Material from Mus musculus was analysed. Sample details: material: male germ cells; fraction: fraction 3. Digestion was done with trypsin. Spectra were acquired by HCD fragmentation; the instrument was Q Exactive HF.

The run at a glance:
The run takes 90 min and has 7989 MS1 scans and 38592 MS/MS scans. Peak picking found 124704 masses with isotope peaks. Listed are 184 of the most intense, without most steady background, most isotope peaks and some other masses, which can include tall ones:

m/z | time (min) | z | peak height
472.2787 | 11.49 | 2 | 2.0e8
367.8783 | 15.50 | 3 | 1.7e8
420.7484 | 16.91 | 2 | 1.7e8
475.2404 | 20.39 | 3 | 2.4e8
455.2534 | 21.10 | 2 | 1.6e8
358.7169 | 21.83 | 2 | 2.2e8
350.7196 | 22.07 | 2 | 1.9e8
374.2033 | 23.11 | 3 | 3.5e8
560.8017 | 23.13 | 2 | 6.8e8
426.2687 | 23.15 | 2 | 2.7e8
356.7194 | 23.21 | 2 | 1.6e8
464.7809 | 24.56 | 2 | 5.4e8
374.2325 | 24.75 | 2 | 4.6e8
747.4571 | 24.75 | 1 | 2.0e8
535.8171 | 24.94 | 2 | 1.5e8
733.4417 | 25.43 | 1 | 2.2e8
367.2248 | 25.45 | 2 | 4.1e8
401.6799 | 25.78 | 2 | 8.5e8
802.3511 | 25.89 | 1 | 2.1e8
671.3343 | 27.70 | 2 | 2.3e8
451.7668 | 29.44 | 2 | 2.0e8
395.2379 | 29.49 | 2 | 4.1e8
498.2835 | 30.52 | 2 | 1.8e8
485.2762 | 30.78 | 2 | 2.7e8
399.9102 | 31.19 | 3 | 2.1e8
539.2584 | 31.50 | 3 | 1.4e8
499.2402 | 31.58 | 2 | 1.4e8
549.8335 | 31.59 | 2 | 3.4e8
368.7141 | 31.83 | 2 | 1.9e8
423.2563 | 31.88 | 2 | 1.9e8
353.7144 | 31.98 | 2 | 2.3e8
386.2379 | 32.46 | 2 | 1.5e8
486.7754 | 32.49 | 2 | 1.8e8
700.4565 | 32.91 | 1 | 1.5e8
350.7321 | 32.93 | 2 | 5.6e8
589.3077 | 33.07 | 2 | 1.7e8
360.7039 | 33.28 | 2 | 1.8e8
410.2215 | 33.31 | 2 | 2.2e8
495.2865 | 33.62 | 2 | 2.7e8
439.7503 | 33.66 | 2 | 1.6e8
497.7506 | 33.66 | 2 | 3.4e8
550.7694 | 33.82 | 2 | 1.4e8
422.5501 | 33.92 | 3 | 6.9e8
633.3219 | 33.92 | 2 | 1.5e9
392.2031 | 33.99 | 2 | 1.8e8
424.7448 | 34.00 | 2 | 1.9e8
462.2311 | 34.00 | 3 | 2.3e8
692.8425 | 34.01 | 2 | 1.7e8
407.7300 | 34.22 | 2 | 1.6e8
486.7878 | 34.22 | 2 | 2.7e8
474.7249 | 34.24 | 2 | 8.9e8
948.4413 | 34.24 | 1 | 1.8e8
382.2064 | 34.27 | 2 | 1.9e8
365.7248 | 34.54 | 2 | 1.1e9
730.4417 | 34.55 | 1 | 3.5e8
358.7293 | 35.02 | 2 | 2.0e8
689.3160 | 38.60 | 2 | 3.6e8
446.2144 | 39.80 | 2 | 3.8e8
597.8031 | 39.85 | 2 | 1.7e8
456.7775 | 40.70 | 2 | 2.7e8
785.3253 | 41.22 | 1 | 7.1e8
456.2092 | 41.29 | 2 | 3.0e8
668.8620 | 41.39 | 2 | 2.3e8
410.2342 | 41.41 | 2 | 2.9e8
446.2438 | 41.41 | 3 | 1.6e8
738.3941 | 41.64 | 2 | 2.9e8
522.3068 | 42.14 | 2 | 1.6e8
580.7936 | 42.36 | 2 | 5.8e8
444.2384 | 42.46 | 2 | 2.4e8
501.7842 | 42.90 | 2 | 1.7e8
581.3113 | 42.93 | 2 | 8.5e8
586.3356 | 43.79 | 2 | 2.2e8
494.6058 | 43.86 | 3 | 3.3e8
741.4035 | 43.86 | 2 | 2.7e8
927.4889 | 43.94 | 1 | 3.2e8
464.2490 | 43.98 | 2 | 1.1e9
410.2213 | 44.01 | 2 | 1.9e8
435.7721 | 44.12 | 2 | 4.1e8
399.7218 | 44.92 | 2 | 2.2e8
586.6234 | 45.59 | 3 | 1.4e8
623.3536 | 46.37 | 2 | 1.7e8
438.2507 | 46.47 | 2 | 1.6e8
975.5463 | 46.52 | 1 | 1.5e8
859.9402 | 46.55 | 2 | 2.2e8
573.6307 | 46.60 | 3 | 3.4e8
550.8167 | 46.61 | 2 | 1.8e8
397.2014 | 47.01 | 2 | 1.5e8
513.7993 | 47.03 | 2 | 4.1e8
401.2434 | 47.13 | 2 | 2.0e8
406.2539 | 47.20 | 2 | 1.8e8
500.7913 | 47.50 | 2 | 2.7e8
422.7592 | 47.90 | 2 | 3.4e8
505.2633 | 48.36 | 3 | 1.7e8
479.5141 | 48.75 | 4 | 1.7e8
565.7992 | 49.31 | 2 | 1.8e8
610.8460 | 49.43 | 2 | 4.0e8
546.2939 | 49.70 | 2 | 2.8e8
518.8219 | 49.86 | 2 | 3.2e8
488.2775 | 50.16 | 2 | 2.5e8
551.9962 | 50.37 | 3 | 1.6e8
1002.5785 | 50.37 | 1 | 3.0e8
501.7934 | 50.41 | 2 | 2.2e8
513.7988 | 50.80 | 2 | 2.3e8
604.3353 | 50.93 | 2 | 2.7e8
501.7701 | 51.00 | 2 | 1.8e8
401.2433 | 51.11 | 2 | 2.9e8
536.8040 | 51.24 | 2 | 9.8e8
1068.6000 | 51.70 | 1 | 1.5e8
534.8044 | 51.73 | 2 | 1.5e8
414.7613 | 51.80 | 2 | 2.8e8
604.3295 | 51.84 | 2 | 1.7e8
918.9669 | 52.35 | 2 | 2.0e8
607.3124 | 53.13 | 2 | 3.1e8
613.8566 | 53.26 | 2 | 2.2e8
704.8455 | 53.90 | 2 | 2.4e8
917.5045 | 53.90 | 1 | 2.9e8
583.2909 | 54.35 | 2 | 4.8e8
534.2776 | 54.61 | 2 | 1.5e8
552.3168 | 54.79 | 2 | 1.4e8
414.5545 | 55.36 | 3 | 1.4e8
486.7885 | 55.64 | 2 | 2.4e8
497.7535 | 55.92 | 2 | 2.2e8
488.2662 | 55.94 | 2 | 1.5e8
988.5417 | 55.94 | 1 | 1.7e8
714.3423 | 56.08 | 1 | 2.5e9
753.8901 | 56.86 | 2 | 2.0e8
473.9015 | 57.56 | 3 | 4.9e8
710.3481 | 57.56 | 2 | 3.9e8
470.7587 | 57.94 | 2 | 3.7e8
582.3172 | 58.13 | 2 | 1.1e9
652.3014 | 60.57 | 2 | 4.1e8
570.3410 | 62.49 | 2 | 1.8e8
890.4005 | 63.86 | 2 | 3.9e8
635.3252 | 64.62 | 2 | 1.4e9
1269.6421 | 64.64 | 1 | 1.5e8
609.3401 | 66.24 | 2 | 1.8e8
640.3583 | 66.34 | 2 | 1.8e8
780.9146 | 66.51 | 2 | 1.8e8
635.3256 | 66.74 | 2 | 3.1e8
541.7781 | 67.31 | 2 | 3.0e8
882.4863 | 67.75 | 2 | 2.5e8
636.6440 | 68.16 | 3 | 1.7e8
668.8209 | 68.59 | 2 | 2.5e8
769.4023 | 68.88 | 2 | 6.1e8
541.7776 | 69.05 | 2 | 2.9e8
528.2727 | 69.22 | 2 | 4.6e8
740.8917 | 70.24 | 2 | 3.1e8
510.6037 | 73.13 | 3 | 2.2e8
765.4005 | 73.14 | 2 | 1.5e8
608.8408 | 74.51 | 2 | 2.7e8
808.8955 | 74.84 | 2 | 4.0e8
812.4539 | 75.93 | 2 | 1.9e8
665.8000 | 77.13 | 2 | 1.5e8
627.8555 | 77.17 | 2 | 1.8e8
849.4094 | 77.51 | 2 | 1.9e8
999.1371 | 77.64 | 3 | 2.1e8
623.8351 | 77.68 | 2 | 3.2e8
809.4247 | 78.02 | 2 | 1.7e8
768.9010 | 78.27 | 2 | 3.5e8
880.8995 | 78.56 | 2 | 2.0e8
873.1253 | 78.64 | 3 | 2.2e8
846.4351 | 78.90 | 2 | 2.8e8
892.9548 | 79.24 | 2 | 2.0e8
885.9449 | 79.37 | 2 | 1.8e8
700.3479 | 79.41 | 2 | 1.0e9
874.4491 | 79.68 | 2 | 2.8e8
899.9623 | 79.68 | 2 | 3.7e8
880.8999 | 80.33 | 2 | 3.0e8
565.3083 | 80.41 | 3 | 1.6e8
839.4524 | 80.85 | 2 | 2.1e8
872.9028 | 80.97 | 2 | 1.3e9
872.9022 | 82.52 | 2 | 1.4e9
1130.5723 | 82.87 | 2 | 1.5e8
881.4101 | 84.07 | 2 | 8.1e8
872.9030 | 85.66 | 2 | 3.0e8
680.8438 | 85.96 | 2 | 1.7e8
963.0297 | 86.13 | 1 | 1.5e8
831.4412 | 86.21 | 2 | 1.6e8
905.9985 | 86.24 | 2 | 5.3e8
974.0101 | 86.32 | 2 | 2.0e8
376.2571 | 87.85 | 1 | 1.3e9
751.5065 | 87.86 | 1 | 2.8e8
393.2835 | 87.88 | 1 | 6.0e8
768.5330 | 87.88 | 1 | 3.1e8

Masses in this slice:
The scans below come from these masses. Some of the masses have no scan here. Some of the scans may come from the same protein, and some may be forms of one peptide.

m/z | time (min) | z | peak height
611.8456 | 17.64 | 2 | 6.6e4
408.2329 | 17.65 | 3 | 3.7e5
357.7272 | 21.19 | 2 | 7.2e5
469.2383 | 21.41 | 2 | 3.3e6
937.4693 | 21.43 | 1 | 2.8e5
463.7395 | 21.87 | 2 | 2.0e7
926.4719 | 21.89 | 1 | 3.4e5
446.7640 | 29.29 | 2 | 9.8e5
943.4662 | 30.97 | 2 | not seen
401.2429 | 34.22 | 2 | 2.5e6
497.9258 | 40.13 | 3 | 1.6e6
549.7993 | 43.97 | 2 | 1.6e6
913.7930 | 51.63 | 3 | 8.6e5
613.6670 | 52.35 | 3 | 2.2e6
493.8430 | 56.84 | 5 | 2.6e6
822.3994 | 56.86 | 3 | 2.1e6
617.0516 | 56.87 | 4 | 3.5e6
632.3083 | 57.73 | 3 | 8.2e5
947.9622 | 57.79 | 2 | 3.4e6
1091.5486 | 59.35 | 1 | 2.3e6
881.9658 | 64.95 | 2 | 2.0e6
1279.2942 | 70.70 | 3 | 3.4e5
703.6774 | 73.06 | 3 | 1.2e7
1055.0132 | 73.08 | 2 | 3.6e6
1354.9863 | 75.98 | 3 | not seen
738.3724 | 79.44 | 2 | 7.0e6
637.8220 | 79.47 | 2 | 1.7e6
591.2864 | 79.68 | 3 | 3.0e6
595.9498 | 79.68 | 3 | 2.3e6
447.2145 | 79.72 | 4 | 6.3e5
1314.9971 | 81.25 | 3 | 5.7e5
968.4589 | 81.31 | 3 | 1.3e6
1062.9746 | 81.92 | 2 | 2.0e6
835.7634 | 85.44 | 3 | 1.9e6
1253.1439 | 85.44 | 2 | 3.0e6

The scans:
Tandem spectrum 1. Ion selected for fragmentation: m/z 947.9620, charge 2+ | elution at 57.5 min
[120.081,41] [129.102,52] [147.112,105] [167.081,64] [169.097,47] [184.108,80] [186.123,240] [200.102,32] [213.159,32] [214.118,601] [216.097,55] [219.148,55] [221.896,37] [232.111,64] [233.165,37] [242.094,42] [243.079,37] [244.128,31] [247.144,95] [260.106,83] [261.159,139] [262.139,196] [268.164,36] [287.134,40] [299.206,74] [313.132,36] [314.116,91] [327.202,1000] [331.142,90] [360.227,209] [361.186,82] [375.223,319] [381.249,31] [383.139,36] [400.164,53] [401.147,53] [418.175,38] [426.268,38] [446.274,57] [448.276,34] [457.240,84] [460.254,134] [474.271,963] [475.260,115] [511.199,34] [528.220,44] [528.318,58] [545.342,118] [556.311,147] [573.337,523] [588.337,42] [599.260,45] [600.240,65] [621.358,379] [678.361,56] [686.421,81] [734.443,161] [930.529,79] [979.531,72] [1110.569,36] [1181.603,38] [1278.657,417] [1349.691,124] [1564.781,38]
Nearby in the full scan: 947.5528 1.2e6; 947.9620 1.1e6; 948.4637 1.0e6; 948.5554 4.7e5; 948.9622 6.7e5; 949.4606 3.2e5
Peptide candidates: {"QMASQAPAMSTLTESTLK": "99%"}
Protein: Nuclear pore complex protein Nup214 (Nup214, Q80U93)
Assignments:
147.112	y1+
448.276	y4+
678.361	y6+
979.531	y9+
1110.569	y10+
1181.603	y11+
1278.657	y12+
1349.691	y13+
1564.781	y15+
260.106	b2+
331.142	b3+
418.175	b4+
129.102	y1-H2O+
242.094	b2-H2O+
243.079	b2-NH3+
313.132	b3-H2O+
314.116	b3-NH3+
400.164	b4-H2O+
401.147	b4-NH3+
528.220	b5-H2O+
599.260	b6-H2O+
600.240	b6-NH3+
232.111	a2+

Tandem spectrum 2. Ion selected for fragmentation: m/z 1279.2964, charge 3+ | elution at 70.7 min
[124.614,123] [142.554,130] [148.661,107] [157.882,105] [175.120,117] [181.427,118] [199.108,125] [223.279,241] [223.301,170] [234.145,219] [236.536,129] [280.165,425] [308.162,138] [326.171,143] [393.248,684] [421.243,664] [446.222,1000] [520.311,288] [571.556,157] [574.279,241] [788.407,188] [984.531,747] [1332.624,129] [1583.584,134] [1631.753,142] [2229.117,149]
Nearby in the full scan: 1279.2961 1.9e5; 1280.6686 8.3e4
Peptide candidates: {"EPVLVQTTDSSPSRPASSASFVASTESMPVTLGAPDSK picked at isotope +2": "60%"}
Protein: Nuclear pore complex protein Nup214 (Nup214, Q80U93), if the peptide is right
Assignments:
234.145	y2+
446.222	y4+
574.279	y6+
788.407	y8+
984.531	y10+
326.171	b3+
308.162	b3-H2O+
421.243	b4-H2O+
520.311	b5-H2O+
199.108	a2+

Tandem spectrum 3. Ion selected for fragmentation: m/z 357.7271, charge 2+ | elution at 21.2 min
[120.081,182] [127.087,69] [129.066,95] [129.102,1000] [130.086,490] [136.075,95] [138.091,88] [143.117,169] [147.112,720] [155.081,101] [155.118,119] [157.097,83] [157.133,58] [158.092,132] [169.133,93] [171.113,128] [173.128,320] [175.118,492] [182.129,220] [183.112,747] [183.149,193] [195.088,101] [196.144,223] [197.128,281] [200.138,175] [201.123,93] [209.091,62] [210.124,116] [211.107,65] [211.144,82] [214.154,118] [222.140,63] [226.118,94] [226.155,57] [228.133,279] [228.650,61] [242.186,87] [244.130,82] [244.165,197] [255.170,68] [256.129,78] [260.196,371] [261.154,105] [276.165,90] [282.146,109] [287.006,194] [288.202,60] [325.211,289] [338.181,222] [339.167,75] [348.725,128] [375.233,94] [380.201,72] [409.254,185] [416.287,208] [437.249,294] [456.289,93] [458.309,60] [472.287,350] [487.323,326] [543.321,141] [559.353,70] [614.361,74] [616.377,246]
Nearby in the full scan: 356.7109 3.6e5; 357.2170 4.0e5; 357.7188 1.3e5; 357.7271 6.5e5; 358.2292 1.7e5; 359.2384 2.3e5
Peptide candidates: {"QVAGVIK": "99%"}
Protein: Microsomal triglyceride transfer protein large subunit (Mttp, O08601)
Assignments:
147.112	y1+
260.196	y2+
416.287	y4+
487.323	y5+
244.165	y5++
228.133	b2+
129.102	y1-H2O+
130.086	y1-NH3+
242.186	y2-H2O+
210.124	b2-H2O+
211.107	b2-NH3+
282.146	b3-NH3+
338.181	b4-H2O+
339.167	b4-NH3+
437.249	b5-H2O+
200.138	a2+
348.725	prec-H2O++

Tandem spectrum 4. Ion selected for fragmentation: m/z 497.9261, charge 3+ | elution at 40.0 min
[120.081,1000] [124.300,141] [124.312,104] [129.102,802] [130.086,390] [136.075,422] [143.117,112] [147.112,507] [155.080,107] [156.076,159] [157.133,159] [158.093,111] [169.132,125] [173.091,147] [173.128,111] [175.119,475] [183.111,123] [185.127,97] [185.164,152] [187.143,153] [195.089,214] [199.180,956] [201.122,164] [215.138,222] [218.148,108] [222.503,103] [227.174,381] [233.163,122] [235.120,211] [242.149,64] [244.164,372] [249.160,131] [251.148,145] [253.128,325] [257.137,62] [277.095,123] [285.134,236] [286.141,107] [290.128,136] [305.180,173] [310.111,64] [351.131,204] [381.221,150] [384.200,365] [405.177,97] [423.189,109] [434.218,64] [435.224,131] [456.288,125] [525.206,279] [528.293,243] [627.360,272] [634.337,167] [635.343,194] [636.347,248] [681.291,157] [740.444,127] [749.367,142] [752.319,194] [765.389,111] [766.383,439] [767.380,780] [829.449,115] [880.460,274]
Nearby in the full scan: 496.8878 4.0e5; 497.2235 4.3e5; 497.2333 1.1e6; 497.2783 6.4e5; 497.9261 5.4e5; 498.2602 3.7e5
Peptide candidates: {"GHN(deam)TNVGAIVFHPK": "75%", "GHNTN(deam)VGAIVFHPK": "25%"}
Protein: U4/U6 small nuclear ribonucleoprotein Prp4 (Prpf4, Q9DAW6)
Assignments, assuming the first:
147.112	y1+
244.164	y2+
381.221	y3+
528.293	y4+
627.360	y5+
740.444	y6+
195.089	b2+
310.111	b3+
525.206	b5+
681.291	b7+
752.319	b8+
129.102	y1-H2O+
130.086	y1-NH3+
242.149	int(GAI)
384.200	int(VFH)
120.081	imm. F

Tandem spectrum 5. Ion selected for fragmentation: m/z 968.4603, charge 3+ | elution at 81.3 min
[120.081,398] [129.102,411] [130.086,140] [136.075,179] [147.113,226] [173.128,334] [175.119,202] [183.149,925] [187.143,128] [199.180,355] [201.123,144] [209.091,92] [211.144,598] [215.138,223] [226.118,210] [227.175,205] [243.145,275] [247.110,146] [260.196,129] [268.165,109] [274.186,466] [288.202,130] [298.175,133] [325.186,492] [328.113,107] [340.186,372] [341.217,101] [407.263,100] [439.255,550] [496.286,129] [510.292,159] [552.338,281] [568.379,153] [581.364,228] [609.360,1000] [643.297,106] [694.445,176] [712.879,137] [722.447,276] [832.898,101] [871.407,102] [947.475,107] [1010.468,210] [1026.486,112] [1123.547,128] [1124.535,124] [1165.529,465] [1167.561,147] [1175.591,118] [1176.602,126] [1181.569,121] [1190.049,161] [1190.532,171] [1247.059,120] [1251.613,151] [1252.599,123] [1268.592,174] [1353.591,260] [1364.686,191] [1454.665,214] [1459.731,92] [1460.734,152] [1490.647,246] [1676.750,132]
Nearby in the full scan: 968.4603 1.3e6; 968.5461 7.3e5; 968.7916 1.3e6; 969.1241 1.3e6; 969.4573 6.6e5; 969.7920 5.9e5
Peptide candidates: {"SLPINPDDLYVSVHGMPFSAMENDVR": "90%"}
Protein: RNA-binding protein 12 (Rbm12, Q8R4X3)
Assignments:
175.119	y1+
274.186	y2+
1165.529	y10+
1353.591	y12+
1490.647	y13+
1676.750	y15+
1026.486	y18++
1247.059	y22++
201.123	b2+
298.175	b3+
947.475	b9-H2O+
173.128	a2+
325.186	int(PIN)
328.113	int(PDD)
120.081	imm. F
136.075	imm. Y

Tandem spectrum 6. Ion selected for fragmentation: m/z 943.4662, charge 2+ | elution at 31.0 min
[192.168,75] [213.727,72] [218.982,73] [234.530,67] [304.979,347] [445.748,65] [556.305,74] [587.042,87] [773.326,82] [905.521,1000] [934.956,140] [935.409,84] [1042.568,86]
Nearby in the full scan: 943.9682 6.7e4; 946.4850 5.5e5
Peptide candidates: {"QSMGPSGQAHPPPQTLPR": "60%"}
Protein: RNA-binding protein 12 (Rbm12, Q8R4X3), if the peptide is right
Assignments:
905.521	y8+
1042.568	y9+
773.326	b8+
934.956	prec-NH3++

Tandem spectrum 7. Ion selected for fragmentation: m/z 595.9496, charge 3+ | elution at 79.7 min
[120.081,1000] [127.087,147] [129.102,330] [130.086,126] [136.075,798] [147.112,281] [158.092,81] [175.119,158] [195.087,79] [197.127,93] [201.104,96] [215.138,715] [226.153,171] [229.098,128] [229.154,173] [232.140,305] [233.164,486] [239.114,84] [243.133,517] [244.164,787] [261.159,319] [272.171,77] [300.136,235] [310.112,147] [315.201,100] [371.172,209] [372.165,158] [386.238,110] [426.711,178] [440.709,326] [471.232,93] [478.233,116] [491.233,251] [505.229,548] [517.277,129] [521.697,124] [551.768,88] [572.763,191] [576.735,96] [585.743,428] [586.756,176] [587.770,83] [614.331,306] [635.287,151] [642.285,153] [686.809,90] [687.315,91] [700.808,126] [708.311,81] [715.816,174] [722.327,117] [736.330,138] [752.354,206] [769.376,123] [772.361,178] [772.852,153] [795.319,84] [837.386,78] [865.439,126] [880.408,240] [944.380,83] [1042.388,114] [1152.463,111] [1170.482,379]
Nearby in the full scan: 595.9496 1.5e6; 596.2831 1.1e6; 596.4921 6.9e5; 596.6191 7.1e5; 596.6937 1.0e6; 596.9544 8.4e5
Peptide candidates: {"LELFLPEEYPMAAPK and a calcium ion in place of two protons (+37.947 Da), position not fixed by the fragments": "90%"}
Protein: Ubiquitin-conjugating enzyme E2 N (Ube2n, P61089)
Assignments:
147.112	y1+
244.164	y2+
315.201	y3+
386.238	y4+
517.277	y5+
614.331	y6+
944.380	y8+
1170.482	y10+
585.743	y10++
642.285	y11++
715.816	y12++
772.361	y13++
243.133	b2+
129.102	y1-H2O+
130.086	y1-NH3+
226.153	y2-H2O+
1152.463	y10-H2O+
576.735	y10-H2O++
215.138	a2+
201.104	int(PM-CO)
229.098	int(PM)
233.164	int(LF-CO)
261.159	int(LF)
300.136	int(PMA)
371.172	int(PMAA)
120.081	imm. F
136.075	imm. Y

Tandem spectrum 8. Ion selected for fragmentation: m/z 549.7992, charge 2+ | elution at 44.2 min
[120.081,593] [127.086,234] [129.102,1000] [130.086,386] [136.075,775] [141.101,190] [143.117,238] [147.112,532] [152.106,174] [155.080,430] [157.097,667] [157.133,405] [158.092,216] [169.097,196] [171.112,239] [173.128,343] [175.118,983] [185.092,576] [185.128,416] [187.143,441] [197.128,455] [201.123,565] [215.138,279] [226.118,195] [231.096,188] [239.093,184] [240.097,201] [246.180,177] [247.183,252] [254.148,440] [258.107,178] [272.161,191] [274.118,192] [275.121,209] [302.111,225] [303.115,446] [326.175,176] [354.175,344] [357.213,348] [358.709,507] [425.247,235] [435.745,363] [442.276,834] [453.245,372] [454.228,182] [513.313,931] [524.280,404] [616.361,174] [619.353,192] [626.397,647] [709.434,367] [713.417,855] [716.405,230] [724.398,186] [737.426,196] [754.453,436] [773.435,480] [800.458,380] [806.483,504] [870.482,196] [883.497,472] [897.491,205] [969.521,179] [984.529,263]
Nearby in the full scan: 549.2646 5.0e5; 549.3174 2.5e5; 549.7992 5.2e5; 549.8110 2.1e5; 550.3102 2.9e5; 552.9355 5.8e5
Peptide candidates: {"VEPGPALM(ox)LR": "99%"}
Protein: Phosphoribosylformylglycinamidine synthase (Pfas, Q5SUR0)
Assignments:
175.118	y1+
619.353	y5+
716.405	y6+
358.709	y6++
773.435	y7+
870.482	y8+
435.745	y8++
326.175	b3+
158.092	y1-NH3+
709.434	y7-CH4SO+
806.483	y8-CH4SO+
201.123	a2+
Further peaks fit a co-eluting peptide: LTEQLAGPLR/2 at m/z 549.32, with b2+ 215.138, y4+ 442.276, y5+ 513.313, y6+ 626.397, y7+ 754.453, y8+ 883.497

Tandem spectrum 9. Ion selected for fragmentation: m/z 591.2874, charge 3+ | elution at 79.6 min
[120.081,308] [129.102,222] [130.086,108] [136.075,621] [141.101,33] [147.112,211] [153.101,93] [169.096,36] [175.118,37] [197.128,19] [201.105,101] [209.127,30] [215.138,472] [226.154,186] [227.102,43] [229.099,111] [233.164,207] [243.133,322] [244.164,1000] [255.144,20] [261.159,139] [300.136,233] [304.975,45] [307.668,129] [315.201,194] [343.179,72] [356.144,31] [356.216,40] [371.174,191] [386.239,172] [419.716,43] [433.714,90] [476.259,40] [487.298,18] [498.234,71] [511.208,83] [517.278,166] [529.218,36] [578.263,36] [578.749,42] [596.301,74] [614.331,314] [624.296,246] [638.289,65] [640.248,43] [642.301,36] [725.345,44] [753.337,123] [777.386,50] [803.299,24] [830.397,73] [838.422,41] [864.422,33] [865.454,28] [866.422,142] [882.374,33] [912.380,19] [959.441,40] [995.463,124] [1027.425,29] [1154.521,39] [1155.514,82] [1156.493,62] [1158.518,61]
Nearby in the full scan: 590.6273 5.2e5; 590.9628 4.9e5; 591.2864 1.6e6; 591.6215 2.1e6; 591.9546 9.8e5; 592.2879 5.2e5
Relative to scan 7, this peptide measures about 13.99 Da lighter. Recurring here: scan 7's b2+, y1+, y2+, y3+, y4+, y5+ and y6+. Moved by the same mass, divided by the ion's charge: that scan's y10+ to 1156.493, y10++ to 578.749.
Peptide candidates: {"LELFLPEEYPMAAPK, carrying an aluminium ion in place of three protons (+23.958 Da) at an undetermined site": "90%"}
Protein: Ubiquitin-conjugating enzyme E2 N (Ube2n, P61089)
Assignments:
147.112	y1+
244.164	y2+
315.201	y3+
386.239	y4+
517.278	y5+
614.331	y6+
307.668	y6++
777.386	y7+
1156.493	y10+
578.749	y10++
243.133	b2+
356.216	b3+
866.422	b7+
995.463	b8+
1158.518	b9+
129.102	y1-H2O+
130.086	y1-NH3+
226.154	y2-H2O+
215.138	a2+
838.422	a7+
141.101	int(AP-CO)
169.096	int(AP)
201.105	int(PM-CO)
229.099	int(PM)
233.164	int(LF-CO)
261.159	int(LF)
300.136	int(PMA)
371.174	int(PMAA)
511.208	int(FLPE(al))
120.081	imm. F
136.075	imm. Y

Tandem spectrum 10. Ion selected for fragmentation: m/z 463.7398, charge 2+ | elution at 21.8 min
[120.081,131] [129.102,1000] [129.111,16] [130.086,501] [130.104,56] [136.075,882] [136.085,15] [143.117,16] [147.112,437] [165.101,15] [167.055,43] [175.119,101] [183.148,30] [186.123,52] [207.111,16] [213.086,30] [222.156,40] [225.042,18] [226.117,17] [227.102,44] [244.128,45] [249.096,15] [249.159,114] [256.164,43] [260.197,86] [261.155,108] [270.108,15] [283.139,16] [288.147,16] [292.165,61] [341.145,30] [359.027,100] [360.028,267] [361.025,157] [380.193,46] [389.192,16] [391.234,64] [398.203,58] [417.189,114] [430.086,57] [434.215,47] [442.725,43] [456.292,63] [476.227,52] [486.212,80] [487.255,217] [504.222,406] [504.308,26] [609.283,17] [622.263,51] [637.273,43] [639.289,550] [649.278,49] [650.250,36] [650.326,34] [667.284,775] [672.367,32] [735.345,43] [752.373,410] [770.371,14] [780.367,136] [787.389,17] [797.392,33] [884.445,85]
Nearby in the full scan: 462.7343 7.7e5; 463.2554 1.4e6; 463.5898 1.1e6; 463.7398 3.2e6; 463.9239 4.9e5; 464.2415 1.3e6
Peptide candidates: {"RMESYIK": "99%"}
Protein: Gene model 773, (NCBI) (Gm773, Q3TML4)
Assignments:
147.112	y1+
260.197	y2+
770.371	y6+
288.147	b2+
417.189	b3+
504.222	b4+
667.284	b5+
780.367	b6+
129.102	y1-H2O+
130.086	y1-NH3+
486.212	b4-H2O+
649.278	b5-H2O+
129.111	a1+
389.192	a3+
476.227	a4+
639.289	a5+
752.373	a6+
136.075	imm. Y
130.104	y1-H2O+ iso1

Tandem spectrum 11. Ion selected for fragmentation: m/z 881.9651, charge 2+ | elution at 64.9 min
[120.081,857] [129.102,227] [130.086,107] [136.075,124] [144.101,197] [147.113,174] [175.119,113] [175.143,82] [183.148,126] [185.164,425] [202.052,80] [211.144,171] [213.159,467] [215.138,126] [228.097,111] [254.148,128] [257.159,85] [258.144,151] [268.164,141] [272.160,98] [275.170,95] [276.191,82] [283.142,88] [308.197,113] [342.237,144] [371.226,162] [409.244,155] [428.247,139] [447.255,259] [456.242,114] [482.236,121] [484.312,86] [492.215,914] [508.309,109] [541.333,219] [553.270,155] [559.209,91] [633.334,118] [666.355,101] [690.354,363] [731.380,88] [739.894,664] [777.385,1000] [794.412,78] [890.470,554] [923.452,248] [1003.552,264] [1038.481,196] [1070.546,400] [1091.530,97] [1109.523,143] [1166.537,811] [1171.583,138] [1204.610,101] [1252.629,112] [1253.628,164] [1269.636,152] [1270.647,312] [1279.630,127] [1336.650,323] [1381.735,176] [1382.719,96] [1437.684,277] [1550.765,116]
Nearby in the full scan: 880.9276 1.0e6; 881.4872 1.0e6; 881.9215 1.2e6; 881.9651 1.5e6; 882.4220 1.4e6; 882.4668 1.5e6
Peptide candidates: {"VILTGIGADEQLAGYSR": "99%"}
Protein: Asparagine synthetase domain-containing protein 1 (Asnsd1, Q8BFS9)
Assignments:
175.119	y1+
482.236	y4+
553.270	y5+
666.355	y6+
794.412	y7+
923.452	y8+
1038.481	y9+
1109.523	y10+
1166.537	y11+
1279.630	y12+
1336.650	y13+
1437.684	y14+
1550.765	y15+
213.159	b2+
484.312	b5+
777.385	y7-NH3+
1091.530	y10-H2O+
185.164	a2+
254.148	int(LTG-H2O)
272.160	int(LTG)
136.075	imm. Y

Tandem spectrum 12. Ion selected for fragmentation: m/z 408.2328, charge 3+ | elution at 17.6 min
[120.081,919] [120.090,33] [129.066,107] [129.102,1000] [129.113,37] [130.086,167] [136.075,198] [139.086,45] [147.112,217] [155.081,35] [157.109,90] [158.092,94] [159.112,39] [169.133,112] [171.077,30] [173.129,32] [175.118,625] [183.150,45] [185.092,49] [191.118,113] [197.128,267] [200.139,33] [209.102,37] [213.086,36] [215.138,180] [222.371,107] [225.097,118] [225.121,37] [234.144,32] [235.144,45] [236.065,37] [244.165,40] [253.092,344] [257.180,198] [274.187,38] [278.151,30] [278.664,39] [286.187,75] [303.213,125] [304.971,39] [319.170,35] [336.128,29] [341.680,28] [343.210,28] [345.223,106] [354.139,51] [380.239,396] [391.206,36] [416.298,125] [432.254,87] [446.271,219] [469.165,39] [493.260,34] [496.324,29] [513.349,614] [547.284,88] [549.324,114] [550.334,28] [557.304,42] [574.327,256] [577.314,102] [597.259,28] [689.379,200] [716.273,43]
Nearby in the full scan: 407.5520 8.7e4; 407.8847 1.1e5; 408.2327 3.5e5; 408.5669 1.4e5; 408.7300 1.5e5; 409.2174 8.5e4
Peptide candidates: {"DHTDKLPLKR": "99%"}
Protein: TATA box-binding protein-associated factor RNA polymerase I subunit C (Taf1c, Q6PDZ2)
Assignments:
175.118	y1+
303.213	y2+
416.298	y3+
513.349	y4+
257.180	y4++
253.092	b2+
354.139	b3+
469.165	b4+
597.259	b5+
157.109	y1-H2O+
158.092	y1-NH3+
286.187	y2-NH3+
200.139	y3-NH3++
496.324	y4-NH3+
336.128	b3-H2O+
225.097	a2+
129.113	imm. R

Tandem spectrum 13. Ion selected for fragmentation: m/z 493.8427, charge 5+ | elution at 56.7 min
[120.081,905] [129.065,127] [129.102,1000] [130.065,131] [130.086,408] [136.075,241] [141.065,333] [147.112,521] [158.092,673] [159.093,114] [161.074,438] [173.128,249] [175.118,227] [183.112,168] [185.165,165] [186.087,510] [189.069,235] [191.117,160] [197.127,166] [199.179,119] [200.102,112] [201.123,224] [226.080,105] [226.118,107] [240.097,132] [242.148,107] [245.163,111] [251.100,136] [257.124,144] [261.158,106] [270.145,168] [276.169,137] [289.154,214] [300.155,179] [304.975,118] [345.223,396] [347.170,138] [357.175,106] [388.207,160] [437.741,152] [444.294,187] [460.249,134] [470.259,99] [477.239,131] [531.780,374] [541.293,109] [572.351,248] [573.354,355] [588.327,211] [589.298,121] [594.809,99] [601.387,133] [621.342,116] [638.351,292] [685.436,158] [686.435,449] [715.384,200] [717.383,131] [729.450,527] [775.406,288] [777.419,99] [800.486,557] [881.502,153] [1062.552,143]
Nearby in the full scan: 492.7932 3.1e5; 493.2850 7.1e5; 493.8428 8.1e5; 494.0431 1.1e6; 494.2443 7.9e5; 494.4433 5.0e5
Peptide candidates: {"GMENLDKDNSSVLSSIHSEFKK": "90%"}
Protein: Gene model 773, (NCBI) (Gm773, Q3TML4)
Assignments:
147.112	y1+
638.351	y5+
775.406	y6+
388.207	y6++
1062.552	y9+
531.780	y9++
588.327	y10++
189.069	b2+
129.102	y1-H2O+
130.086	y1-NH3+
161.074	a2+
357.175	int(ENL)
120.081	imm. F
Further peaks fit a co-eluting peptide: ADILQVGLR/2 at m/z 492.79, with y1+ 175.118, b3+ 300.155, y3+ 345.223, y4+ 444.294, b5+ 541.293, y5+ 572.351, y6+ 685.436

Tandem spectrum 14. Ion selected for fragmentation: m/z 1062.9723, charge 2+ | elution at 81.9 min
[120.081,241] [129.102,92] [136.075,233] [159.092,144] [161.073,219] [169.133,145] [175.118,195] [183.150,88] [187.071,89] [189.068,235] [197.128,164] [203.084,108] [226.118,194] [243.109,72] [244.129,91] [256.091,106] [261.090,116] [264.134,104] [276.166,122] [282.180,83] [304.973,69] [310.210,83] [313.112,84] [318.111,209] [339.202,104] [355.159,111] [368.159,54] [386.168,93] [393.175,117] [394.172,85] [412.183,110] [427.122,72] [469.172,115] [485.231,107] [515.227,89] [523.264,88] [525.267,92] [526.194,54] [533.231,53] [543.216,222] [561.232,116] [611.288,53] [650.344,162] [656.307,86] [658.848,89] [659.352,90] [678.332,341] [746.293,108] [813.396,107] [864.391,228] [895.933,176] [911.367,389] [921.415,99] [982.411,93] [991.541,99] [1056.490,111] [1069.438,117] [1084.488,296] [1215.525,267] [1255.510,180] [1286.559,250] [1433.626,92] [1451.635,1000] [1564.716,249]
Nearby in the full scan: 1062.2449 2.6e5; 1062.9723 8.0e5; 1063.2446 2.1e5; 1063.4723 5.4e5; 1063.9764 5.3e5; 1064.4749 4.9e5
Peptide candidates: {"GMEGSVLPVWSAHGEGYMAF": "90%"}
Protein: Phosphoribosylformylglycinamidine synthase (Pfas, Q5SUR0)
Assignments:
368.159	y3+
911.367	y8+
982.411	y9+
1069.438	y10+
1255.510	y11+
1451.635	y13+
1564.716	y14+
189.068	b2+
318.111	b3+
561.232	b6+
1433.626	y13-H2O+
543.216	b6-H2O+
656.307	b7-H2O+
161.073	a2+
169.133	int(PV-CO)
187.071	int(EG)
197.128	int(PV)
203.084	int(MA)
226.118	int(GSV-H2O)
244.129	int(GSV)
261.090	int(ME)
310.210	int(VLP)
678.332	int(PVWSAH)
120.081	imm. F
136.075	imm. Y
159.092	imm. W

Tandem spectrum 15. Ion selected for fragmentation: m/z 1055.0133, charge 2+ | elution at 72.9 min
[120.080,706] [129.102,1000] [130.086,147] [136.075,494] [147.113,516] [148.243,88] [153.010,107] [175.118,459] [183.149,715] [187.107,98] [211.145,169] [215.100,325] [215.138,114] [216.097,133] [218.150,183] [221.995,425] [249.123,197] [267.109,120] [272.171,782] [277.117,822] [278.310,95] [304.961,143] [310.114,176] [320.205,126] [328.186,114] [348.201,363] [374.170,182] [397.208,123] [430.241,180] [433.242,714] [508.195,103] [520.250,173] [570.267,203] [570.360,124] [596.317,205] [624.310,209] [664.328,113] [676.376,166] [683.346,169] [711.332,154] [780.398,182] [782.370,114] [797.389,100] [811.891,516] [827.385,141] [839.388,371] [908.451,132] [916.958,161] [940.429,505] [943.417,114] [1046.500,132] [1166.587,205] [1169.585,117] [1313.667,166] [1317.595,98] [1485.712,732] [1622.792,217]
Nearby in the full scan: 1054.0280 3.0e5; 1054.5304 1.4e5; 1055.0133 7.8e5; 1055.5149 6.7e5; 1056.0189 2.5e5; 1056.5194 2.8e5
Peptide candidates: {"FEPIHGDFLLTGAYDNTAK": "99%"}
Protein: U4/U6 small nuclear ribonucleoprotein Prp4 (Prpf4, Q9DAW6)
Assignments:
147.113	y1+
218.150	y2+
433.242	y4+
711.332	y6+
782.370	y7+
839.388	y8+
940.429	y9+
1166.587	y11+
1313.667	y12+
1485.712	y14+
1622.792	y15+
811.891	y15++
916.958	y17++
277.117	b2+
374.170	b3+
624.310	b5+
943.417	b8+
1169.585	b10+
664.328	b12++
129.102	y1-H2O+
130.086	y1-NH3+
908.451	y17-NH3++
249.123	a2+
596.317	a5+
1046.500	prec-NH3++
183.149	int(PI-CO)
211.145	int(PI)
215.138	int(LT)
216.097	int(NT)
310.114	int(HGD)
348.201	int(PIH)
520.250	int(PIHGD)
120.080	imm. F
136.075	imm. Y

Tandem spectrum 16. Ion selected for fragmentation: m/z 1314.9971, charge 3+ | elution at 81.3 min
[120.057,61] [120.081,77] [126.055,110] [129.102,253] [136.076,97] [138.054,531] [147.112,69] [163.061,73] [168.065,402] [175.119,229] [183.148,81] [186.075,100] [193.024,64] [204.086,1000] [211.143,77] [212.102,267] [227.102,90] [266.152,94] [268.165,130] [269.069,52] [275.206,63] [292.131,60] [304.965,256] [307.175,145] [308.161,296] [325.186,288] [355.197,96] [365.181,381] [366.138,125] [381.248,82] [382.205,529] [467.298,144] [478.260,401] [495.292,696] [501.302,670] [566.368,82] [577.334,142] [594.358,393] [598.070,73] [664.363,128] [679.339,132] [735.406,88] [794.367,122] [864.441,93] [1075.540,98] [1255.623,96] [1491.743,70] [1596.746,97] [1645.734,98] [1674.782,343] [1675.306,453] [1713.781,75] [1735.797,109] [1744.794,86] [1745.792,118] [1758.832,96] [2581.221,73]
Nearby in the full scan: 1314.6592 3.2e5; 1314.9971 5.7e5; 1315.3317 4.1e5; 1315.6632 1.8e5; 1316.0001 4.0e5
Peptide candidates: {"NPLGLVPVLENSQGHLVTESVITC(cam)EYLDEAYPEKK picked at isotope +1": "50%", "NPLGLVPVLEN(deam)SQGHLVTESVITC(cam)EYLDEAYPEKK": "30%", "NPLGLVPVLENSQ(deam)GHLVTESVITC(cam)EYLDEAYPEKK": "10%"}
Protein: Glutathione S-transferase omega-1 (Gsto1, O09131)
Assignments, assuming the first:
147.112	y1+
275.206	y2+
501.302	y4+
664.363	y5+
735.406	y6+
864.441	y7+
1255.623	y10+
1645.734	y13+
1758.832	y14+
2581.221	y22+
212.102	b2+
325.186	b3+
382.205	b4+
495.292	b5+
594.358	b6+
129.102	y1-H2O+
1075.540	y9-NH3+
307.175	b3-H2O+
308.161	b3-NH3+
365.181	b4-NH3+
478.260	b5-NH3+
577.334	b6-NH3+
467.298	a5+
183.148	int(PL-CO)
211.143	int(PL)
227.102	int(PE)
268.165	int(PLG)
355.197	int(PEK)
381.248	int(PLGL)
136.076	imm. Y

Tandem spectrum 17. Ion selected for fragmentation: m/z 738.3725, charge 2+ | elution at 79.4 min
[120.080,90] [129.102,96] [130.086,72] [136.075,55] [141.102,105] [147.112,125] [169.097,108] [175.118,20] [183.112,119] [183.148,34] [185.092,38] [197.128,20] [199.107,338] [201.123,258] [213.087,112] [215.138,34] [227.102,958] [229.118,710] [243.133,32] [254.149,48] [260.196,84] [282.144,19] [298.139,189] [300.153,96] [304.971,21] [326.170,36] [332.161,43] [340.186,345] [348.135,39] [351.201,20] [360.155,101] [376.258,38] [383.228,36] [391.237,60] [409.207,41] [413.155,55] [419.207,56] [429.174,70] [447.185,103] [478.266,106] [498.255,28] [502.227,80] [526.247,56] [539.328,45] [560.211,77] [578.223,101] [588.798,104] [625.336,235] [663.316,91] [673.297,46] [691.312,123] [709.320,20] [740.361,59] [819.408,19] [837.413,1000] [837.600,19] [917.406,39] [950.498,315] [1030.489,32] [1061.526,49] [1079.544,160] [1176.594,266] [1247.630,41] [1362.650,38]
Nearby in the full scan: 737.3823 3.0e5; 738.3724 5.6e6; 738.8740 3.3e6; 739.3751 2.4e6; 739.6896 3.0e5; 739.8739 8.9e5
Peptide candidates: {"LDAPELPDFSMLK": "99%"}
Protein: Vacuolar protein sorting-associated protein 33B (Vps33b, P59016)
Assignments:
147.112	y1+
260.196	y2+
391.237	y3+
478.266	y4+
625.336	y5+
740.361	y6+
837.413	y7+
419.207	y7++
950.498	y8+
1079.544	y9+
1176.594	y10+
588.798	y10++
1247.630	y11+
1362.650	y12+
229.118	b2+
300.153	b3+
526.247	b5+
129.102	y1-H2O+
130.086	y1-NH3+
819.408	y7-H2O+
1061.526	y9-H2O+
282.144	b3-H2O+
201.123	a2+
498.255	a5+
141.102	int(AP-CO)
169.097	int(AP)
185.092	int(PD-CO)
199.107	int(PE-CO)
213.087	int(PD)
215.138	int(EL-CO)
227.102	int(PE)
243.133	int(EL)
298.139	int(APE)
326.170	int(LPD)
332.161	int(SML)
340.186	int(PEL)
360.155	int(PDF)
447.185	int(PDFS)
578.223	int(PDFSM)
691.312	int(PDFSML)
120.080	imm. F

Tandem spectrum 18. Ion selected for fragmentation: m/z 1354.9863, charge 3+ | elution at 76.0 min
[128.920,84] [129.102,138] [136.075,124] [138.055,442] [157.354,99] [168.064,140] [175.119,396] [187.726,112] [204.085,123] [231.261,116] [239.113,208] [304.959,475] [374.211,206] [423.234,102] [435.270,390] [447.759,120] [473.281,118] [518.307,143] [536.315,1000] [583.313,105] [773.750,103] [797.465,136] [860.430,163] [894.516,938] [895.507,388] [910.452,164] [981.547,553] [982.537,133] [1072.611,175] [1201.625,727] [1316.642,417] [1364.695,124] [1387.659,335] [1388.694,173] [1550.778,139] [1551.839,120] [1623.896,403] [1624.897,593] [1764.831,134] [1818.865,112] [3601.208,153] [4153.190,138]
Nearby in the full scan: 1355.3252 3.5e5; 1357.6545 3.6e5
Peptide candidates: {"ALIHTPPQRPQDDYSVLFEDTSYADGYSPPLNVAQR picked at isotope +2": "50%", "ALIHTPPQRPQ(deam)DDYSVLFEDTSYADGYSPPLNVAQR picked at isotope +1": "20%", "ALIHTPPQ(deam)RPQDDYSVLFEDTSYADGYSPPLNVAQR picked at isotope +1": "20%"}
Protein: SAGA-associated factor 29 (Sgf29, Q9DA08)
Assignments, assuming the first:
175.119	y1+
374.211	y3+
473.281	y4+
797.465	y7+
894.516	y8+
447.759	y8++
981.547	y9+
1201.625	y11+
1316.642	y12+
1550.778	y14+
435.270	b4+
536.315	b5+
860.430	b15++
518.307	b5-H2O+
239.113	int(HT)
136.075	imm. Y

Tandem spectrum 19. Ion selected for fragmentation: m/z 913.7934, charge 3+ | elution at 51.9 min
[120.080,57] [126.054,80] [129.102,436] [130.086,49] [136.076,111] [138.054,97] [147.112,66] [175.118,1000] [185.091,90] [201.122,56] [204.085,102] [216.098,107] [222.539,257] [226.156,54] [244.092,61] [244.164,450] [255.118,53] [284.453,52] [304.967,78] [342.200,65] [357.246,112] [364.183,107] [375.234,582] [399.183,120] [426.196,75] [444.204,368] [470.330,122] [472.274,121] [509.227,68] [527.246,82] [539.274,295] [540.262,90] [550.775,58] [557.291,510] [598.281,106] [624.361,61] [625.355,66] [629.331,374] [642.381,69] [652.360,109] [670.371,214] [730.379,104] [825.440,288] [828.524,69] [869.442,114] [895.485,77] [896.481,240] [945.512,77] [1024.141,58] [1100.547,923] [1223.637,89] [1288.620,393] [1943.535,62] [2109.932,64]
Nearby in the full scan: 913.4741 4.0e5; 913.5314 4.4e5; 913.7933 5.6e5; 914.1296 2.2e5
Peptide candidates: {"KVPEQATAPSVDQVSTPSWTPQASAR picked at isotope +1": "90%"}
Protein: TATA box-binding protein-associated factor RNA polymerase I subunit C (Taf1c, Q6PDZ2)
Assignments:
175.118	y1+
629.331	y6+
730.379	y7+
1100.547	y10+
550.775	y10++
1288.620	y12+
825.440	b8+
399.183	int(PSVD)
426.196	int(PEQA)
527.246	int(PEQAT)
598.281	int(PEQATA)

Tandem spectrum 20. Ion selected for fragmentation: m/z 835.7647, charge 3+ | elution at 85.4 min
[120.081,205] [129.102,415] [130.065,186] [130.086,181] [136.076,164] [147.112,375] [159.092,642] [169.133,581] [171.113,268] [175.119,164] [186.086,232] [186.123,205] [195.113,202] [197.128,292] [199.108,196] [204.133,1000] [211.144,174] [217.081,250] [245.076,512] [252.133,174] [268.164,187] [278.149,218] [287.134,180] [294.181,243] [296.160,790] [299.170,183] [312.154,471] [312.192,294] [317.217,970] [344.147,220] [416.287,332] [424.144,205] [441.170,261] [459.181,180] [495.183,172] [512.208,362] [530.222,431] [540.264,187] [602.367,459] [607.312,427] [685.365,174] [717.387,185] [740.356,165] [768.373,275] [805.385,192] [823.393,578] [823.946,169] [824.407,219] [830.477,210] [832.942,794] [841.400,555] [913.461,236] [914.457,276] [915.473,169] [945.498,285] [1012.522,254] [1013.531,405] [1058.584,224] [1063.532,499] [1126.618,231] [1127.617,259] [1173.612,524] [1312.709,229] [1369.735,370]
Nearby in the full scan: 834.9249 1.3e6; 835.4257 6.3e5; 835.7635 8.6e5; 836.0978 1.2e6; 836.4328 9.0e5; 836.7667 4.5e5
Peptide candidates: {"TGQGDAPLTPPTPVDLDLDWVLGK": "99%"}
Protein: Phosphoribosylformylglycinamidine synthase (Pfas, Q5SUR0)
Assignments:
147.112	y1+
204.133	y2+
317.217	y3+
416.287	y4+
602.367	y5+
717.387	y6+
830.477	y7+
945.498	y8+
1058.584	y9+
1173.612	y10+
1369.735	y12+
685.365	y12++
832.942	y15++
287.134	b3+
459.181	b5+
530.222	b6+
740.356	b8+
841.400	b9+
129.102	y1-H2O+
130.086	y1-NH3+
186.123	y2-H2O+
823.946	y15-H2O++
441.170	b5-H2O+
512.208	b6-H2O+
823.393	b9-H2O+
169.133	int(PV-CO)
171.113	int(LG)
186.086	int(GQ)
195.113	int(PP)
197.128	int(PV)
199.108	int(TP)
211.144	int(PL)
278.149	int(TPP-H2O)
294.181	int(PLT-H2O)
296.160	int(TPP)
312.154	int(PVD)
312.192	int(PLT)
540.264	int(PVDLD)
159.092	imm. W

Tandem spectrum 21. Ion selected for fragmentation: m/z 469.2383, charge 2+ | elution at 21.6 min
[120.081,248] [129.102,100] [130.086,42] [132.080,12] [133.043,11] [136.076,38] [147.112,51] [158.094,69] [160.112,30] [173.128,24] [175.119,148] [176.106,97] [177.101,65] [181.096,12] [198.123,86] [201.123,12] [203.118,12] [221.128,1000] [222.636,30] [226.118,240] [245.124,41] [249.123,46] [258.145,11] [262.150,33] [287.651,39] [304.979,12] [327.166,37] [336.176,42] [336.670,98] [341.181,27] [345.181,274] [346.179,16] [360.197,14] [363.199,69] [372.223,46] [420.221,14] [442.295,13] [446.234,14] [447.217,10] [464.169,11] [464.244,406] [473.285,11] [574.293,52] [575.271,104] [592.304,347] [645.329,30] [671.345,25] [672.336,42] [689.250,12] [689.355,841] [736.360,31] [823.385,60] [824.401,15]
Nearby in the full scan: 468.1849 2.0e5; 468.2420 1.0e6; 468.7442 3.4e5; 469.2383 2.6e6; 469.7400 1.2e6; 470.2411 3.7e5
Peptide candidates: {"TFPQTTSR": "99%"}
Protein: Gene model 773, (NCBI) (Gm773, Q3TML4)
Assignments:
175.119	y1+
262.150	y2+
363.199	y3+
464.244	y4+
592.304	y5+
689.355	y6+
345.181	y6++
249.123	b2+
346.179	b3+
158.094	y1-NH3+
245.124	y2-NH3+
446.234	y4-H2O+
447.217	y4-NH3+
574.293	y5-H2O+
287.651	y5-H2O++
671.345	y6-H2O+
672.336	y6-NH3+
336.176	y6-H2O++
336.670	y6-NH3++
221.128	a2+
198.123	int(PQ-CO)
226.118	int(PQ)
327.166	int(PQT)
120.081	imm. F

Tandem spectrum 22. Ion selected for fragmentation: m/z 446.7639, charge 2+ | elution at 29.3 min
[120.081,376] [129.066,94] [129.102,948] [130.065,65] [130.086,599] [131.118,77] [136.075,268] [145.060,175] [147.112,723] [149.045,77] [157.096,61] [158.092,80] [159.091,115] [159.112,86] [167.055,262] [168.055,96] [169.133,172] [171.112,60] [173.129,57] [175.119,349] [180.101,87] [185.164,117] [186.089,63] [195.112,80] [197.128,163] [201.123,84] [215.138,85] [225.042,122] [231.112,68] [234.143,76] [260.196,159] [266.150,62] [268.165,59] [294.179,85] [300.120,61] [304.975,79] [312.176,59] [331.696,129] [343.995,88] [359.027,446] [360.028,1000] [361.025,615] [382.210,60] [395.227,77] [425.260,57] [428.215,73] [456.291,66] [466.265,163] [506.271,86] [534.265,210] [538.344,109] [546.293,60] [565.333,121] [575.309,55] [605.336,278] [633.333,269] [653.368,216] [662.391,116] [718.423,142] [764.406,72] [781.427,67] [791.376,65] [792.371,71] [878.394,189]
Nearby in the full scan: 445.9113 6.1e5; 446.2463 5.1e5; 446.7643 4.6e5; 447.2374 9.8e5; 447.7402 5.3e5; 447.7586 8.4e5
Peptide candidates: {"RETFVLK": "95%"}
Protein: Proline/serine-rich coiled-coil protein 1 (Psrc1, Q9D0P7)
Assignments:
147.112	y1+
260.196	y2+
534.265	b4+
633.333	b5+
129.102	y1-H2O+
130.086	y1-NH3+
718.423	y6-H2O+
506.271	a4+
605.336	a5+
120.081	imm. F

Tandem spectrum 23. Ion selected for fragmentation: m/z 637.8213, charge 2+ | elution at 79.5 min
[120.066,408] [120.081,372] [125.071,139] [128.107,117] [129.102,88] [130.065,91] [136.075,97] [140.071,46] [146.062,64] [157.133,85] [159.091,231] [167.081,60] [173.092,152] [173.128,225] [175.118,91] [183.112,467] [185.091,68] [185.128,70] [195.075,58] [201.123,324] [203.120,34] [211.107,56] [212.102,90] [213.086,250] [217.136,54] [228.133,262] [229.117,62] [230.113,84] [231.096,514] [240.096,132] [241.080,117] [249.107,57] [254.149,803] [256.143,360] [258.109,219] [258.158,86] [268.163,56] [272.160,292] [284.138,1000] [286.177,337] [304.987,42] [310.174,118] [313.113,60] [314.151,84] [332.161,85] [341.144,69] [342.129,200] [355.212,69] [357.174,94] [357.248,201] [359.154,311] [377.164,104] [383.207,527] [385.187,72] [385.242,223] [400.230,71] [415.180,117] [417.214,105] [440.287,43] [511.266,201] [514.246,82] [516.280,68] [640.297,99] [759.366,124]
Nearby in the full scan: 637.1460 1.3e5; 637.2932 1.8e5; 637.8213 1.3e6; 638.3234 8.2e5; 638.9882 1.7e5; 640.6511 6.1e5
Peptide candidates: none found

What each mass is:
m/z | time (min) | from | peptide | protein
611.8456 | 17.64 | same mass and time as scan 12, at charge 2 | DHTDKLPLKR | Taf1c
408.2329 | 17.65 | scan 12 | DHTDKLPLKR | Taf1c
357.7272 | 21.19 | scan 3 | QVAGVIK | Mttp
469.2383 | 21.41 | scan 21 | TFPQTTSR | Gm773
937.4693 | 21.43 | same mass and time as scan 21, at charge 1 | TFPQTTSR | Gm773
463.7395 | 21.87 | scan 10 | RMESYIK | Gm773
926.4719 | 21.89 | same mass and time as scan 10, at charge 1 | RMESYIK | Gm773
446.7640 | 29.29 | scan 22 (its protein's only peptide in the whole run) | RETFVLK | Psrc1 (rests on one peptide)
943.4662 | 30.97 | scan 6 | QSMGPSGQAHPPPQTLPR (uncertain) | Rbm12, if the peptide is right
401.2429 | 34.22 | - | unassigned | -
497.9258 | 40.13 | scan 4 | GHN(deam)TNVGAIVFHPK (site uncertain) | Prpf4
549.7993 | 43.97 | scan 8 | VEPGPALM(ox)LR | Pfas
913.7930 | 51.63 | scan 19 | KVPEQATAPSVDQVSTPSWTPQASAR picked at isotope +1 | Taf1c
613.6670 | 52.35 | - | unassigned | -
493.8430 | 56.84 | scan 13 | GMENLDKDNSSVLSSIHSEFKK | Gm773
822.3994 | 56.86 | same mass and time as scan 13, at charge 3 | GMENLDKDNSSVLSSIHSEFKK | Gm773
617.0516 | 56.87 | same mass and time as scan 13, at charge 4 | GMENLDKDNSSVLSSIHSEFKK | Gm773
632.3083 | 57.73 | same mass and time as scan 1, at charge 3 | QMASQAPAMSTLTESTLK | Nup214
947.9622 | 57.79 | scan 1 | QMASQAPAMSTLTESTLK | Nup214
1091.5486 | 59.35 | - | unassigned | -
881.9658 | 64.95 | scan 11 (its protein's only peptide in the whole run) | VILTGIGADEQLAGYSR | Asnsd1 (rests on one peptide)
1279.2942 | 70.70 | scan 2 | EPVLVQTTDSSPSRPASSASFVASTESMPVTLGAPDSK picked at isotope +2 (uncertain) | Nup214, if the peptide is right
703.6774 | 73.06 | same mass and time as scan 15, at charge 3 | FEPIHGDFLLTGAYDNTAK | Prpf4
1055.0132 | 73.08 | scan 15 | FEPIHGDFLLTGAYDNTAK | Prpf4
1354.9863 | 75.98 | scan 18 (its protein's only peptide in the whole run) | ALIHTPPQRPQDDYSVLFEDTSYADGYSPPLNVAQR picked at isotope +2 (uncertain) | Sgf29 (rests on one peptide)
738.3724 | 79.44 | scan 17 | LDAPELPDFSMLK | Vps33b
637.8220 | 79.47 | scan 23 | unassigned | -
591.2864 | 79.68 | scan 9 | LELFLPEEYPMAAPK and an aluminium ion in place of three protons (+23.958 Da), position not fixed by the fragments | Ube2n
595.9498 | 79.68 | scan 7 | LELFLPEEYPMAAPK plus a calcium ion in place of two protons (+37.947 Da), site not determined | Ube2n
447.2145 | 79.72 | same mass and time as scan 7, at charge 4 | LELFLPEEYPMAAPK, carrying a calcium ion in place of two protons (+37.947 Da) at an undetermined site | Ube2n
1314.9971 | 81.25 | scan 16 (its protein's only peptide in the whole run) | NPLGLVPVLENSQGHLVTESVITC(cam)EYLDEAYPEKK picked at isotope +1 (uncertain) | Gsto1 (rests on one peptide)
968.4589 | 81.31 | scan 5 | SLPINPDDLYVSVHGMPFSAMENDVR | Rbm12
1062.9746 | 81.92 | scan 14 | GMEGSVLPVWSAHGEGYMAF | Pfas
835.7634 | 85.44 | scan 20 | TGQGDAPLTPPTPVDLDLDWVLGK | Pfas
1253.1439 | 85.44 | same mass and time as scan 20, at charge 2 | TGQGDAPLTPPTPVDLDLDWVLGK | Pfas

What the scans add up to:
- Scans 4 and 15: 2 peptides of U4/U6 small nuclear ribonucleoprotein Prp4 (Prpf4, Q9DAW6). These scans cover residues 270-283 and 456-474 of its 521 residues.
- Scans 8, 14 and 20: 3 peptides of Phosphoribosylformylglycinamidine synthase (Pfas, Q5SUR0). These scans cover residues 611-634 and 1210-1239 of its 1337 residues.
- Scans 10, 13 and 21: 3 peptides of Gene model 773, (NCBI) (Gm773, Q3TML4). These scans cover residues 79-85, 148-155 and 173-194 of its 206 residues.
- Scans 12 and 19: 2 peptides of TATA box-binding protein-associated factor RNA polymerase I subunit C (Taf1c, Q6PDZ2). These scans cover residues 579-604 and 785-794 of its 836 residues.